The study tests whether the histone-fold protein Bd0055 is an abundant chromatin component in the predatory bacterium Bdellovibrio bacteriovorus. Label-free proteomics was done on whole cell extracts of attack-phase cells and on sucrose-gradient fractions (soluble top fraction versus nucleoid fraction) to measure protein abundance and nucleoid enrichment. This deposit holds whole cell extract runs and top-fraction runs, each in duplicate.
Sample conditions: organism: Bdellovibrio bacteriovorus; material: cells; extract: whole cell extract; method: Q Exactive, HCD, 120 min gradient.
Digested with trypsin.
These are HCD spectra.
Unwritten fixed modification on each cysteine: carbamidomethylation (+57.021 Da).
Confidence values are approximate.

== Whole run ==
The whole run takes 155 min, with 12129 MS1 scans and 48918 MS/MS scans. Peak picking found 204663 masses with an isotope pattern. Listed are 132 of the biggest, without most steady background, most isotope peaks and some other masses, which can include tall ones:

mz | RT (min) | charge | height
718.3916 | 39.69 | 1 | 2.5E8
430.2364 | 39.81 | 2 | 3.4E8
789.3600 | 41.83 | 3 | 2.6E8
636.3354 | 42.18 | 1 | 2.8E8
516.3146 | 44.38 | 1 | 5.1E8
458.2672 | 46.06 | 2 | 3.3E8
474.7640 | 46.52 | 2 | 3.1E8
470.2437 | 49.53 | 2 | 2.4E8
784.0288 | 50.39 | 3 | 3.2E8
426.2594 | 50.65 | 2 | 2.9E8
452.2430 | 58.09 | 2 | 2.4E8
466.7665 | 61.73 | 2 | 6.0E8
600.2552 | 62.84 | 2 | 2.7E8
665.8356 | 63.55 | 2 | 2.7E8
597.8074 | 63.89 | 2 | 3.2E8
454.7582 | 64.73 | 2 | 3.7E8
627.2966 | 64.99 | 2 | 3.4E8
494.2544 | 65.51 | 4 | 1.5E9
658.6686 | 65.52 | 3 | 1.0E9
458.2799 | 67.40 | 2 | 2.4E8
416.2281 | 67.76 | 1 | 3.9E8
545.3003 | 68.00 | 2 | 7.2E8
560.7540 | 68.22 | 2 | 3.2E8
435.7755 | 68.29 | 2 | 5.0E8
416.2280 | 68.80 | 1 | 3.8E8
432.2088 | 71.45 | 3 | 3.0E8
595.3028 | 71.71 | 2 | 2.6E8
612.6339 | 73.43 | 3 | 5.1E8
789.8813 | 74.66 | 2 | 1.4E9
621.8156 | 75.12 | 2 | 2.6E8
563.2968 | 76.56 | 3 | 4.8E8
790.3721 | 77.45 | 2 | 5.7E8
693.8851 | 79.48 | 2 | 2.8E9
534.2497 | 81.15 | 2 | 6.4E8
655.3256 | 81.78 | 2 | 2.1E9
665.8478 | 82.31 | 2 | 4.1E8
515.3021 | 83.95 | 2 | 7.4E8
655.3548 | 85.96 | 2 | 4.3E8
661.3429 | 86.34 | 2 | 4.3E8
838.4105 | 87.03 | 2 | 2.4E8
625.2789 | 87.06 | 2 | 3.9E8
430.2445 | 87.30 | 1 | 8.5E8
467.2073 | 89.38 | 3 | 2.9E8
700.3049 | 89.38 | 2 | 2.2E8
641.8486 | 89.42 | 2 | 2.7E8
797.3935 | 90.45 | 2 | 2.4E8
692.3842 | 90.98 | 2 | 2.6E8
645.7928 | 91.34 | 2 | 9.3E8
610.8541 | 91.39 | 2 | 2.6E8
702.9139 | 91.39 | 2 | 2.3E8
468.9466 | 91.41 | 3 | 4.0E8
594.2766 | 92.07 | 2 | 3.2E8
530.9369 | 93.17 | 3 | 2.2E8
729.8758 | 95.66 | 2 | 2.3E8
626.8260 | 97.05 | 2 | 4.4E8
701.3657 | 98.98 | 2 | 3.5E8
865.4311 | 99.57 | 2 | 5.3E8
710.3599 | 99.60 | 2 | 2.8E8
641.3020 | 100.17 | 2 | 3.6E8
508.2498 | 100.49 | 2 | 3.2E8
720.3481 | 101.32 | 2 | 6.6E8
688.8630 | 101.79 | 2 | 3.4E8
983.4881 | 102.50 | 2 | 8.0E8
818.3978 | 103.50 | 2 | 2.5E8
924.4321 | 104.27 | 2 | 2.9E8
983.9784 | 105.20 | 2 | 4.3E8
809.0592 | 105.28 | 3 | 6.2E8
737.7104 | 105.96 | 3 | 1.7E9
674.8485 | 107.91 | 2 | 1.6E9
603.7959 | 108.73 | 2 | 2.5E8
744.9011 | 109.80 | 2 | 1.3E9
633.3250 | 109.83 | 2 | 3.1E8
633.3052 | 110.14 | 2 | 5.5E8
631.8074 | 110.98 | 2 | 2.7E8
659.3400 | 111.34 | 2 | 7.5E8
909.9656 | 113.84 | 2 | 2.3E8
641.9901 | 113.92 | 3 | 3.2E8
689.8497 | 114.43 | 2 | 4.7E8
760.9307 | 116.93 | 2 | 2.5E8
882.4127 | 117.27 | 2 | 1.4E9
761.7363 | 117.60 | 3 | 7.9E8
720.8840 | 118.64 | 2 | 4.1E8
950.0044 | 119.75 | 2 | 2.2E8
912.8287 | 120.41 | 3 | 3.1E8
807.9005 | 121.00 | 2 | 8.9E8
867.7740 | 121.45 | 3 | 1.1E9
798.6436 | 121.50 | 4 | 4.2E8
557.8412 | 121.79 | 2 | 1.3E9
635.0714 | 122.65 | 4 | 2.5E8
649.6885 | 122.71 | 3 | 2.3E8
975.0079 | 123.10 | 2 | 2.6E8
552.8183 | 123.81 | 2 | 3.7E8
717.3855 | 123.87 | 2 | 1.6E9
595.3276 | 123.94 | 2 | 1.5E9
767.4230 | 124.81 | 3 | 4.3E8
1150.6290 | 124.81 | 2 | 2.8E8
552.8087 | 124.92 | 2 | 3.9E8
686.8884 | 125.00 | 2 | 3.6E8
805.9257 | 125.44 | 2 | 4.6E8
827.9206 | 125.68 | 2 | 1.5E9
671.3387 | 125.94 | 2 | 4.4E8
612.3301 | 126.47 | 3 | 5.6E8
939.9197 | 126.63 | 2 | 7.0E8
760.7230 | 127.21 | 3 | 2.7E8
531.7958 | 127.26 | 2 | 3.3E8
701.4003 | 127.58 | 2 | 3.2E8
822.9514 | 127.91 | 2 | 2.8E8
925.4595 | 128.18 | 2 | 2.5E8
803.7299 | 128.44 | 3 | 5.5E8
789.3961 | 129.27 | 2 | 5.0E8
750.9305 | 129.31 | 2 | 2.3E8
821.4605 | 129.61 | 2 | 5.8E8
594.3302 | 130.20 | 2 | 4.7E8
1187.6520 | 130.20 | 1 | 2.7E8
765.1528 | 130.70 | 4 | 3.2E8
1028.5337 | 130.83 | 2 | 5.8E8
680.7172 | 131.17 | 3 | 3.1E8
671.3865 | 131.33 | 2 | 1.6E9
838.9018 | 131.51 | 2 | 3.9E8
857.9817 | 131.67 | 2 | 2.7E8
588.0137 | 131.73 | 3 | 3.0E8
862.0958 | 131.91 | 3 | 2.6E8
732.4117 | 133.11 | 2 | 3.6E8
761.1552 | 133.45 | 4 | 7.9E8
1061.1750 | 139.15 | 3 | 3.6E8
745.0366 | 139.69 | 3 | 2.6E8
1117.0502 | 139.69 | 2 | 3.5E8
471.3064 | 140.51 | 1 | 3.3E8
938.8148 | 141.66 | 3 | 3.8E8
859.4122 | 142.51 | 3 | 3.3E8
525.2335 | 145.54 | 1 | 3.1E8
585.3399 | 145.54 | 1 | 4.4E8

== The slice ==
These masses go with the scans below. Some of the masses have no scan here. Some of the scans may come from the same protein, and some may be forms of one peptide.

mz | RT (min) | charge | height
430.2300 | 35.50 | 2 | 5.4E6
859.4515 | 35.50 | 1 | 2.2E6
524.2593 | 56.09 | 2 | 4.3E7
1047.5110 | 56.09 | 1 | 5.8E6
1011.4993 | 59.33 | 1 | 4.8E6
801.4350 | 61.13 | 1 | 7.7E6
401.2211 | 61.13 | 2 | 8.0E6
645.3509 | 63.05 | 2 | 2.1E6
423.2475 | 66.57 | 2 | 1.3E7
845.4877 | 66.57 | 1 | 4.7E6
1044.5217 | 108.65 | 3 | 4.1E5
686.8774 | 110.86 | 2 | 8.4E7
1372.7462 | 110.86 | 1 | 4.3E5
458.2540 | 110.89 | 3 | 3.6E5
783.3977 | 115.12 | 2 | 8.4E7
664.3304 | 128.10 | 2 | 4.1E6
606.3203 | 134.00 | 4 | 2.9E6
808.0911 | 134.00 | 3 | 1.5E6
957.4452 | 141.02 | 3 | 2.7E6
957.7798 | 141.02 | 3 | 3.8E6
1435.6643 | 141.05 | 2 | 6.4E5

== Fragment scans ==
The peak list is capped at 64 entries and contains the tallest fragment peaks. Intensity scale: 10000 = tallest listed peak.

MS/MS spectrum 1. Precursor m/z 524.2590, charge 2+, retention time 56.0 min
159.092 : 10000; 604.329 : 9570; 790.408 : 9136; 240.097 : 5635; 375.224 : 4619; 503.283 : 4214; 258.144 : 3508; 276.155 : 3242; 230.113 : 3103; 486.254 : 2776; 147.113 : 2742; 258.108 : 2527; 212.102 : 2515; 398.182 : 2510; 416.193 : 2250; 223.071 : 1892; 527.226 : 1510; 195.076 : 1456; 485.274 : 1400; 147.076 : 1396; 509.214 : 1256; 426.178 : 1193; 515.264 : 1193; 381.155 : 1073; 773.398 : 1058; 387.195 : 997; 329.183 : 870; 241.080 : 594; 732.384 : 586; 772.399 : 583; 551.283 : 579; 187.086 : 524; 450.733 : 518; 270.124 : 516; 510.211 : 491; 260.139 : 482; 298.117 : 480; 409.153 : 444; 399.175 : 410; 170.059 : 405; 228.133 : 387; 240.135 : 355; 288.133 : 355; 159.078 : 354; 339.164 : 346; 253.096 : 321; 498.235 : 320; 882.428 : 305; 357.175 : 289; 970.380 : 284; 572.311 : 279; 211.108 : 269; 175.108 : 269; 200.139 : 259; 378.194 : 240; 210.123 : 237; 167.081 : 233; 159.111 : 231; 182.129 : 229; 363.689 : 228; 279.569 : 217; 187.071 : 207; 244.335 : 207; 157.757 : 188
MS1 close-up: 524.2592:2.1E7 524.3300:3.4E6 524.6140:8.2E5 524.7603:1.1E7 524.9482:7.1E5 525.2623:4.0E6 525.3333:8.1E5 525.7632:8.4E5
Peptide: EQWTQVEK
Confidence in the match: high
Lower-ranked matches: none close
Fragment ions: [(147.11, "y1"), (159.09, "imm W"), (200.14, "int. QV-CO"), (228.13, "int. QV"), (230.11, "a2"), (240.10, "b2-H2O"), (241.08, "b2-NH3"), (258.11, "b2"), (258.14, "y2-H2O"), (260.14, "int. WT-CO"), (270.12, "int. WT-H2O"), (276.16, "y2"), (288.13, "int. WT"), (329.18, "int. TQV"), (339.16, "int. QVE-H2O"), (357.18, "int. QVE"), (375.22, "y3"), (387.20, "y6-NH3++"), (416.19, "a3"), (426.18, "b3-H2O"), (450.73, "y7-H2O++"), (485.27, "y4-H2O"), (486.25, "y4-NH3"), (503.28, "y4"), (515.26, "int. WTQV"), (527.23, "b4-H2O"), (604.33, "y5"), (772.40, "y6-H2O"), (790.41, "y6")]

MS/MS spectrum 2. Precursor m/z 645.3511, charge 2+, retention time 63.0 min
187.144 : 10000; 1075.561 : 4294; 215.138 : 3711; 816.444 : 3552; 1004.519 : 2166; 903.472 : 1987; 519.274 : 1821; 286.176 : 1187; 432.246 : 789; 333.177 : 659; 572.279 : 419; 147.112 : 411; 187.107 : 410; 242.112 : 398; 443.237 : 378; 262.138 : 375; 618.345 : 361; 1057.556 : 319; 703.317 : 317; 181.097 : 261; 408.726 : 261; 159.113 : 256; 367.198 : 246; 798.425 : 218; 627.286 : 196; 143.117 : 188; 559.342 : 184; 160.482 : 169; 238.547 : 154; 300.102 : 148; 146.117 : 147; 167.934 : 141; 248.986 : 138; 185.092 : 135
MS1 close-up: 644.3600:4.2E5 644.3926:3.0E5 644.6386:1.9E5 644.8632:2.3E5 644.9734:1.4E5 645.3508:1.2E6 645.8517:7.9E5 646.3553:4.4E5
Peptide: TIATSPTVSVGEK
Confidence in the match: high
Lower-ranked matches: none close
Fragment ions: [(147.11, "y1"), (159.11, "int. VS-CO"), (185.09, "int. SP"), (187.11, "int. VS"), (187.14, "a2"), (215.14, "b2"), (286.18, "b3"), (333.18, "y3"), (408.73, "y8++"), (432.25, "y4"), (443.24, "y9-H2O++"), (519.27, "y5"), (618.35, "y6"), (798.43, "y8-H2O"), (816.44, "y8"), (903.47, "y9"), (1004.52, "y10"), (1057.56, "y11-H2O"), (1075.56, "y11")]

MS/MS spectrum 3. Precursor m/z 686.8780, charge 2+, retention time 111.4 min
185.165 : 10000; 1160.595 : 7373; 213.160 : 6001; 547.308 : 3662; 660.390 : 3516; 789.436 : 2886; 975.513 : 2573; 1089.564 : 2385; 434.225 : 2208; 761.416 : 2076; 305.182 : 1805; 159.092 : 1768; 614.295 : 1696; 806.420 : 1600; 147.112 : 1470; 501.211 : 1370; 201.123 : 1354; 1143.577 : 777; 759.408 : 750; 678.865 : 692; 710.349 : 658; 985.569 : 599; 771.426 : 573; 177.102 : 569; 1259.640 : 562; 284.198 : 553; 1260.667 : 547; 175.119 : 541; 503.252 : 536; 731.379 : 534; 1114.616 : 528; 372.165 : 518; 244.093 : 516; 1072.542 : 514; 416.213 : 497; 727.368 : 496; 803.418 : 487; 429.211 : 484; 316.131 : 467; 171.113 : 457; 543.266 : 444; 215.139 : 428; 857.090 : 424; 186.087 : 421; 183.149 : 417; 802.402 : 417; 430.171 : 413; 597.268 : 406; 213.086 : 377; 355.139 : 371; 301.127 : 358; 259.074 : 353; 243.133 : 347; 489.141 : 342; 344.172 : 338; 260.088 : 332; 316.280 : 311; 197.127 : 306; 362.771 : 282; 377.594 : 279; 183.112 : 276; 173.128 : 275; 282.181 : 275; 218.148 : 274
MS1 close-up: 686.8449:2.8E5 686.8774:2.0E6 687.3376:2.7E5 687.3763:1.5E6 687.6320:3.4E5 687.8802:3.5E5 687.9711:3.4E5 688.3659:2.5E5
Peptide: IVANWEIIESAK
Confidence in the match: high
Lower-ranked matches: none close
Fragment ions: [(147.11, "y1"), (159.09, "imm W"), (171.11, "int. VA"), (185.17, "a2"), (186.09, "int. AN"), (201.12, "y2-NH3"), (213.16, "b2"), (215.14, "int. EI-CO"), (218.15, "y2"), (243.13, "int. EI"), (284.20, "b3"), (301.13, "int. NW"), (305.18, "y3"), (316.13, "int. WE"), (372.17, "int. ANW"), (416.21, "y4-H2O"), (429.21, "int. WEI"), (430.17, "int. NWE"), (434.23, "y4"), (501.21, "int. ANWE"), (547.31, "y5"), (660.39, "y6"), (771.43, "y7-H2O"), (789.44, "y7"), (975.51, "y8"), (1072.54, "y9-NH3"), (1089.56, "y9"), (1143.58, "y10-NH3"), (1160.60, "y10")]

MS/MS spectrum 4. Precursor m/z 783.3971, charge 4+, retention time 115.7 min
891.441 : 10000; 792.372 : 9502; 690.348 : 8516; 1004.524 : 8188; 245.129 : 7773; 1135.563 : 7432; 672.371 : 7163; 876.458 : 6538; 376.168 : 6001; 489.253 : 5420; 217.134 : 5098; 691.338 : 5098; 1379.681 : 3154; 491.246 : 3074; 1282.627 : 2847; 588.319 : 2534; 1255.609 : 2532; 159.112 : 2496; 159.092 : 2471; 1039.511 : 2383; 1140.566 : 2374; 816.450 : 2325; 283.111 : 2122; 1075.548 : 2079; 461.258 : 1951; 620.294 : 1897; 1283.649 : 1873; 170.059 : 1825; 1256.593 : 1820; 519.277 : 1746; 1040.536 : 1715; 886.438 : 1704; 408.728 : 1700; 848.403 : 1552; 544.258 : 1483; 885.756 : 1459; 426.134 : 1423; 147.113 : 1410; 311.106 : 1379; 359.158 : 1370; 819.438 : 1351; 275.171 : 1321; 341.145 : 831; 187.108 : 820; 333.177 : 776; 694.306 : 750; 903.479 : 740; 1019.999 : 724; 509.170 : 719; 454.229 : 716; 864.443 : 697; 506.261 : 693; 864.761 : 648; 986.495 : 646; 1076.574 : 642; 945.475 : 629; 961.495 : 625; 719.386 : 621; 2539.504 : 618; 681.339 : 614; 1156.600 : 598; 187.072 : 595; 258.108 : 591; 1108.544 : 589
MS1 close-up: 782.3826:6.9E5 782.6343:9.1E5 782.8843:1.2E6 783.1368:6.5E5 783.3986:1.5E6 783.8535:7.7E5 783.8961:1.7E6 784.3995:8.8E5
Compared with scan 2, the neutral mass is about 1840.87 Da heavier. The peaks in common include scan 2's y1, y3, y5, y8, y8++, y9, y10 and y11.
Peptide: WGDGKPVICQDFITSHTIATSPTVSVGEK
Confidence in the match: fairly high
Lower-ranked matches: none close
Fragment ions: [(147.11, "y1"), (159.09, "imm W"), (333.18, "y3"), (408.73, "y8++"), (519.28, "y5"), (544.26, "b5"), (719.39, "y7"), (816.45, "y8"), (886.44, "y9-NH3"), (903.48, "y9"), (986.50, "y19-H2O++"), (1004.52, "y10"), (1020.00, "b18-NH3++"), (1075.55, "y11"), (1256.59, "b11")]

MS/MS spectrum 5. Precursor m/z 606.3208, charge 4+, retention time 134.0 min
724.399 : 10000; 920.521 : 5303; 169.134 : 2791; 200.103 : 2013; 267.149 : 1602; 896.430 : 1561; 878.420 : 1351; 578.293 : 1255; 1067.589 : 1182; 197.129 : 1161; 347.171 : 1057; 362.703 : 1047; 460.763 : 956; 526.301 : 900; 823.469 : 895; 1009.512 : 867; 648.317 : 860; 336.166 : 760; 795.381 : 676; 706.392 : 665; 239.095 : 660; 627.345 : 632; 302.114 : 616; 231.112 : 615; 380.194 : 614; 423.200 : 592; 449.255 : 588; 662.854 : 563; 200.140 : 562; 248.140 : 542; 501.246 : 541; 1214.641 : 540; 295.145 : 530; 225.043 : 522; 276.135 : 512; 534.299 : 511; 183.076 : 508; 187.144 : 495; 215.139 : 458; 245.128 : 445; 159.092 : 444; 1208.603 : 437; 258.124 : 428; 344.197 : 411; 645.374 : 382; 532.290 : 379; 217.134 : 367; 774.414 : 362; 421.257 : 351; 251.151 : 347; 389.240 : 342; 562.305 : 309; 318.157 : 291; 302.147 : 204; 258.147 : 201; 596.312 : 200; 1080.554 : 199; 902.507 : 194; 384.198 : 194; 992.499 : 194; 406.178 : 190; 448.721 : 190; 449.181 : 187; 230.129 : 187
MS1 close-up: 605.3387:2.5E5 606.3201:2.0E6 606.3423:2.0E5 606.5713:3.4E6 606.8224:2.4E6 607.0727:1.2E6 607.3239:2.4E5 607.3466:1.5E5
Peptide: AKWDFFTLAQFFPVPTHLEK
Confidence in the match: high
Lower-ranked matches: none close
Fragment ions: [(159.09, "imm W"), (169.13, "int. PV-CO"), (187.14, "int. TL-CO"), (197.13, "int. PV"), (200.10, "int. AQ"), (200.14, "b2"), (215.14, "int. TL"), (217.13, "int. FP-CO"), (245.13, "int. FP"), (248.14, "int. QF-CO"), (251.15, "int. HL"), (258.15, "y2-H2O"), (267.15, "int. FF-CO"), (276.14, "int. QF"), (295.15, "int. FF"), (302.11, "int. WD"), (318.16, "int. PTH-H2O"), (336.17, "int. PTH"), (344.20, "int. FPV"), (347.17, "int. AQF"), (362.70, "y6++"), (380.19, "int. HLE"), (389.24, "y3"), (423.20, "int. QFF"), (448.72, "b7++"), (449.18, "int. WDF"), (449.26, "int. PTHL"), (460.76, "y8++"), (501.25, "b4"), (526.30, "y4"), (532.29, "int. PVPTH"), (534.30, "y9++"), (578.29, "int. PTHLE"), (627.35, "y5"), (645.37, "int. PVPTHL"), (648.32, "b5"), (662.85, "y11-H2O++"), (706.39, "y6-H2O"), (724.40, "y6"), (795.38, "b6"), (823.47, "y7"), (878.42, "b7-H2O"), (896.43, "b7"), (902.51, "y8-H2O"), (920.52, "y8"), (992.50, "b8-NH3"), (1009.51, "b8"), (1067.59, "y9"), (1080.55, "b9"), (1208.60, "b10")]

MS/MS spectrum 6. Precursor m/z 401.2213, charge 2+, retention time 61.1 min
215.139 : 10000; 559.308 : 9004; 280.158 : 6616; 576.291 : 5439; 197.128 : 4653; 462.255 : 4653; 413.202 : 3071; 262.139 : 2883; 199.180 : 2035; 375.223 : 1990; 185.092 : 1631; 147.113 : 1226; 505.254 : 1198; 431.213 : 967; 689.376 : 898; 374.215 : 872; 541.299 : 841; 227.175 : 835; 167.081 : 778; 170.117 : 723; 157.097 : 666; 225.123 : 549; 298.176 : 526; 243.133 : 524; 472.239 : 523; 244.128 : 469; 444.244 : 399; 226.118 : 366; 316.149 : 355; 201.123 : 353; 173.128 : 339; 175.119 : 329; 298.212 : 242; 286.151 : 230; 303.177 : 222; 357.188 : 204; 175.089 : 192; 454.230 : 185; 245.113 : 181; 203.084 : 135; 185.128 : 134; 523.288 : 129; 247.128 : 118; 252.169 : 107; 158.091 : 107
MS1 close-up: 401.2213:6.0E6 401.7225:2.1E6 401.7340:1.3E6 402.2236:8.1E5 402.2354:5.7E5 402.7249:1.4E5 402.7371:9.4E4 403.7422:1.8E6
Peptide: EIPSLDK
Confidence in the match: high
Lower-ranked matches: none close
Fragment ions: [(147.11, "y1"), (157.10, "int. PS-CO"), (167.08, "int. PS-H2O"), (173.13, "int. SL-CO"), (185.09, "int. PS"), (201.12, "int. SL"), (215.14, "a2"), (225.12, "b2-H2O"), (243.13, "b2"), (244.13, "y2-H2O"), (245.11, "y2-NH3"), (262.14, "y2"), (280.16, "y5++"), (298.18, "int. IPS"), (316.15, "int. SLD"), (375.22, "y3"), (413.20, "int. PSLD"), (444.24, "y4-H2O"), (462.26, "y4"), (541.30, "y5-H2O"), (559.31, "y5")]
Likely interfering peptide: LLAMAGAR, 2+, precursor 401.73. Ions: y1 175.12, b2 227.18, b3 298.21, y3 303.18, y4 374.22, y5 505.25, y6 576.29, y7 689.38

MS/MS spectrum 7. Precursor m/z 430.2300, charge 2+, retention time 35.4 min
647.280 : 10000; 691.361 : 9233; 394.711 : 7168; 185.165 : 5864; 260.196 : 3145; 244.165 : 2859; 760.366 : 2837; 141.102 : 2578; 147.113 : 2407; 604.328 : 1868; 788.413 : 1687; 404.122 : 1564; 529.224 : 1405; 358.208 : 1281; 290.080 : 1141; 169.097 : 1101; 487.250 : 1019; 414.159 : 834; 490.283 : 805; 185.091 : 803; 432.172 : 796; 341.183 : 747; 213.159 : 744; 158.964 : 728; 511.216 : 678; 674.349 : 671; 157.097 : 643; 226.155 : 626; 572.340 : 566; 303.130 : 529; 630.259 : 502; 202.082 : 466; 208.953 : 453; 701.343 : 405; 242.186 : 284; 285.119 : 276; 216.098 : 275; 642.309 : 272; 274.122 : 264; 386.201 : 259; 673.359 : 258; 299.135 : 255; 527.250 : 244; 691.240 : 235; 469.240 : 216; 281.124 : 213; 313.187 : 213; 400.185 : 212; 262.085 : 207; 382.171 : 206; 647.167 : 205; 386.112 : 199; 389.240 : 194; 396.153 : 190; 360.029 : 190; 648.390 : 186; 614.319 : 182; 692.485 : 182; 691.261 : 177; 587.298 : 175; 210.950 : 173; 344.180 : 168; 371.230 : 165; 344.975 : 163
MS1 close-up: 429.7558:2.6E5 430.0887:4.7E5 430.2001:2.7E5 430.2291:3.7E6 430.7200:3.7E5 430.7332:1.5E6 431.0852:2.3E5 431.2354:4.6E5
Peptide: APSNTELK
Confidence in the match: high
Lower-ranked matches: none close
Fragment ions: [(141.10, "a2"), (147.11, "y1"), (157.10, "int. PS-CO"), (169.10, "b2"), (185.09, "int. PS"), (202.08, "int. SN"), (216.10, "int. NT"), (242.19, "y2-H2O"), (260.20, "y2"), (281.12, "int. PSN-H2O"), (285.12, "int. SNT-H2O"), (299.14, "int. PSN"), (303.13, "int. SNT"), (344.18, "int. TEL"), (371.23, "y3-H2O"), (386.20, "y7-NH3++"), (389.24, "y3"), (394.71, "y7++"), (400.19, "int. PSNT"), (432.17, "int. SNTE"), (490.28, "y4"), (529.22, "int. PSNTE"), (587.30, "y5-NH3"), (604.33, "y5"), (642.31, "int. PSNTEL"), (691.36, "y6"), (788.41, "y7")]

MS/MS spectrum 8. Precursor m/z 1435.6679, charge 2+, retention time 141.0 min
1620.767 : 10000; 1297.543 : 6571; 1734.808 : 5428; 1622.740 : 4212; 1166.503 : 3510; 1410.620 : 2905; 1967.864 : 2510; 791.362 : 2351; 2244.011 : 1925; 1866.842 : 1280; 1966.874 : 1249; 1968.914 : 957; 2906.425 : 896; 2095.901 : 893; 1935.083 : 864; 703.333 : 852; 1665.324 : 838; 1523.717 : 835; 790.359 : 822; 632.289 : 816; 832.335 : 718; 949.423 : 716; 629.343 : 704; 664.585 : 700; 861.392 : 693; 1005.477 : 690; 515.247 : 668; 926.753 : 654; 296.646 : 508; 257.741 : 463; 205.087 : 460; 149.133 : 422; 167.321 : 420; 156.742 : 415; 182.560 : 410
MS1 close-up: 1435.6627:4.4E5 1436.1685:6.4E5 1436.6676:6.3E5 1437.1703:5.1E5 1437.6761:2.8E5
Peptide: IGISQEFETMNPLIMSMSASAYMYR
Confidence in the match: high
Lower-ranked matches: none close
Fragment ions: [(632.29, "y4"), (703.33, "y5"), (790.36, "y6"), (861.39, "y7"), (1005.48, "b9"), (1166.50, "y10"), (1297.54, "y11"), (1410.62, "y12"), (1523.72, "y13"), (1620.77, "y14"), (1734.81, "y15"), (1966.87, "y17"), (1967.86, "y17 M+1"), (2095.90, "y18")]

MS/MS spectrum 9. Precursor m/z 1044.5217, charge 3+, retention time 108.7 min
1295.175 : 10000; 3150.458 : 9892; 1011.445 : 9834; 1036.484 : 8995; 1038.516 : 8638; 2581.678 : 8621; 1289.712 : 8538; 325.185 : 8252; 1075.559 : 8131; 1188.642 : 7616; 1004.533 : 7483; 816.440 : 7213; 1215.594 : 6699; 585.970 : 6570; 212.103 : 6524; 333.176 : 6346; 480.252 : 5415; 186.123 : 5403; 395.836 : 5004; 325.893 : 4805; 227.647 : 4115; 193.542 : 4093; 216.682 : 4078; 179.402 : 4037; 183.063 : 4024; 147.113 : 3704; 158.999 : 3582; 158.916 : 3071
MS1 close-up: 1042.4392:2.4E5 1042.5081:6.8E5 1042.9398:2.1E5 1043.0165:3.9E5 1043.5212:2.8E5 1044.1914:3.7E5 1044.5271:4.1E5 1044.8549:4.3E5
Peptide: WGDGKPVICQDFITSHTIATSPTVSVGEK with an M+1 precursor
Confidence in the match: fairly high
Lower-ranked matches: none close
Fragment ions: [(147.11, "y1"), (333.18, "y3"), (816.44, "y8"), (1004.53, "y10"), (1038.52, "precursor-NH3+++"), (1075.56, "y11"), (1188.64, "y12")]

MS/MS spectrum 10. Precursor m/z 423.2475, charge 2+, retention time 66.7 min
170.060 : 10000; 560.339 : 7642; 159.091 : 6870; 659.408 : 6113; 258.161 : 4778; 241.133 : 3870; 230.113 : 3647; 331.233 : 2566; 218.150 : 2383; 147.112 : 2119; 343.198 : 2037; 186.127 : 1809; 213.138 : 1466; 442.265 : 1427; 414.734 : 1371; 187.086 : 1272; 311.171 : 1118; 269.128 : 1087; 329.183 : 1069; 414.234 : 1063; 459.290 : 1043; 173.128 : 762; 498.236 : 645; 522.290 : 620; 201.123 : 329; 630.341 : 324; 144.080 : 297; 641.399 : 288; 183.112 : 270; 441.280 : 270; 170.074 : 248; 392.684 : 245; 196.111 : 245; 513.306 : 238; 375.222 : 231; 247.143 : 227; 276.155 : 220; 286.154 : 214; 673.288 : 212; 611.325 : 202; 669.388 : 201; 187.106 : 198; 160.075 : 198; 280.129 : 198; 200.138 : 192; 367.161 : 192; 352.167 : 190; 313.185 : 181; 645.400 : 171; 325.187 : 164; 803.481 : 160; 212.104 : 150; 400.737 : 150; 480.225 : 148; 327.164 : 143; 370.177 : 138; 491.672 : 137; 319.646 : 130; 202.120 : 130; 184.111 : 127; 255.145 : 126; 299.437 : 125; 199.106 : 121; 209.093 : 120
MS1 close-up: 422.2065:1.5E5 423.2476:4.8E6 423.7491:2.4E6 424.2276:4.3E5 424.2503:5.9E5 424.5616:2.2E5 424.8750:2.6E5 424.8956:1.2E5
Peptide: WVTQLAK
Confidence in the match: high
Lower-ranked matches: none close
Fragment ions: [(147.11, "y1"), (159.09, "imm W"), (200.14, "y2-H2O"), (201.12, "y2-NH3"), (202.12, "int. TQ-CO"), (212.10, "int. TQ-H2O"), (218.15, "y2"), (230.11, "int. TQ"), (258.16, "a2"), (286.15, "b2"), (311.17, "int. VTQ-H2O"), (313.19, "int. QLA"), (325.19, "int. TQL-H2O"), (329.18, "int. VTQ"), (331.23, "y3"), (343.20, "int. TQL"), (414.23, "int. TQLA"), (414.73, "precursor-NH3++"), (441.28, "y4-H2O"), (442.27, "y4-NH3"), (459.29, "y4"), (498.24, "b4-NH3"), (560.34, "y5"), (641.40, "y6-H2O"), (659.41, "y6")]

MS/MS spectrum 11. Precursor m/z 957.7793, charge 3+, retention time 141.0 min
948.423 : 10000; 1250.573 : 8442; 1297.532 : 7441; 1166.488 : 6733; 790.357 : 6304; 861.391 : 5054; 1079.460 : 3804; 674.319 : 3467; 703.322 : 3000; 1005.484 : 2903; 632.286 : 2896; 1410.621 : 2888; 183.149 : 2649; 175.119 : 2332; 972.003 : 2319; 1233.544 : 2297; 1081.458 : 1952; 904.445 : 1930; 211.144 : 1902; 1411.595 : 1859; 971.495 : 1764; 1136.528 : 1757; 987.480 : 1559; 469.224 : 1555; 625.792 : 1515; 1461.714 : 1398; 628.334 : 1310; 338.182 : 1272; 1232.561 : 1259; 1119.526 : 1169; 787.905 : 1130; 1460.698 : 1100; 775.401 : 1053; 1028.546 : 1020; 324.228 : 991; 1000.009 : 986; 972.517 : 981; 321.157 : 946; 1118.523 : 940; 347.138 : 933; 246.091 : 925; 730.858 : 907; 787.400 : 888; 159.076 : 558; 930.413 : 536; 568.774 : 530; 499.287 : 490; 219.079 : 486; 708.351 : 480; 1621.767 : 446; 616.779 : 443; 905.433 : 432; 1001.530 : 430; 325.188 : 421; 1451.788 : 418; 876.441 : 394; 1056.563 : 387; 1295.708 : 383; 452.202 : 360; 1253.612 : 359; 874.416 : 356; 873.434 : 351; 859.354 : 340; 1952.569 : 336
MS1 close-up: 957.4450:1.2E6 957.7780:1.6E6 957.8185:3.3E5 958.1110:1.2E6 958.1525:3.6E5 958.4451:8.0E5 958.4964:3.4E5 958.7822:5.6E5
Peptide: IGISQEFETMNPLIMSMSASAYMYR with an M+1 precursor
Confidence in the match: high
Lower-ranked matches: none close
Fragment ions: [(159.08, "int. SA"), (175.12, "y1"), (183.15, "int. PL-CO"), (211.14, "int. PL"), (219.08, "int. MS"), (246.09, "int. MN"), (321.16, "y2-NH3"), (324.23, "int. PLI"), (325.19, "int. NPL"), (338.18, "y2"), (347.14, "int. TMN"), (452.20, "y3-NH3"), (469.22, "y3"), (499.29, "b5"), (628.33, "b6"), (632.29, "y4"), (703.32, "y5"), (775.40, "b7"), (790.36, "y6"), (861.39, "y7"), (876.44, "a8"), (904.45, "b8"), (930.41, "y8-H2O"), (948.42, "y8"), (987.48, "b9-H2O"), (1005.48, "b9"), (1079.46, "y9"), (1118.52, "b10-H2O"), (1119.53, "b10-H2O M+1"), (1136.53, "b10"), (1166.49, "y10"), (1232.56, "b11-H2O"), (1233.54, "b11-NH3"), (1250.57, "b11"), (1297.53, "y11"), (1410.62, "y12"), (1460.70, "b13")]

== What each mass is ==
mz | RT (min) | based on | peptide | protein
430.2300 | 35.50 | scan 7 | APSNTELK | appA
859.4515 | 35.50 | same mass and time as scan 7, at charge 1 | APSNTELK | appA
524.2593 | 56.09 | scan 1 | EQWTQVEK | appA
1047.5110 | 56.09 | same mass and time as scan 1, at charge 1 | EQWTQVEK | appA
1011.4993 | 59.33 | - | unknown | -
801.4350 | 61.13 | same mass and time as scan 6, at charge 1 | EIPSLDK | appA
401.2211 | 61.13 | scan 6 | EIPSLDK | appA
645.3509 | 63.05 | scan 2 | TIATSPTVSVGEK | appA
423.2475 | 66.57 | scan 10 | WVTQLAK | appA
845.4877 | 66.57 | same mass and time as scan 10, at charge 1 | WVTQLAK | appA
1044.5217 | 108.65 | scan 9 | WGDGKPVICQDFITSHTIATSPTVSVGEK with an M+1 precursor | appA
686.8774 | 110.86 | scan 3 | IVANWEIIESAK | appA
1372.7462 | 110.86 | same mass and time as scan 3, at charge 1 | IVANWEIIESAK | appA
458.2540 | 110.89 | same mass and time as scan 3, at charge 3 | IVANWEIIESAK | appA
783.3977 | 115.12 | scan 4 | WGDGKPVICQDFITSHTIATSPTVSVGEK | appA
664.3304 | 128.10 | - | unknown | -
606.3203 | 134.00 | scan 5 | AKWDFFTLAQFFPVPTHLEK | appA
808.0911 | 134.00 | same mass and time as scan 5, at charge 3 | AKWDFFTLAQFFPVPTHLEK | appA
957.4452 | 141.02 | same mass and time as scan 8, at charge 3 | IGISQEFETMNPLIMSMSASAYMYR | appA
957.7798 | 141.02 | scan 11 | IGISQEFETMNPLIMSMSASAYMYR with an M+1 precursor | appA
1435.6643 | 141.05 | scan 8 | IGISQEFETMNPLIMSMSASAYMYR | appA

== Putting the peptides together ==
- Scans 1, 2, 3, 4, 5, 6, 7, 8, 9, 10 and 11: 9 peptides of ABC transporter, substrate binding protein (appA, Q6ML31). These scans cover residues 25-57, 72-85, 99-147 and 165-184 of its 564 residues.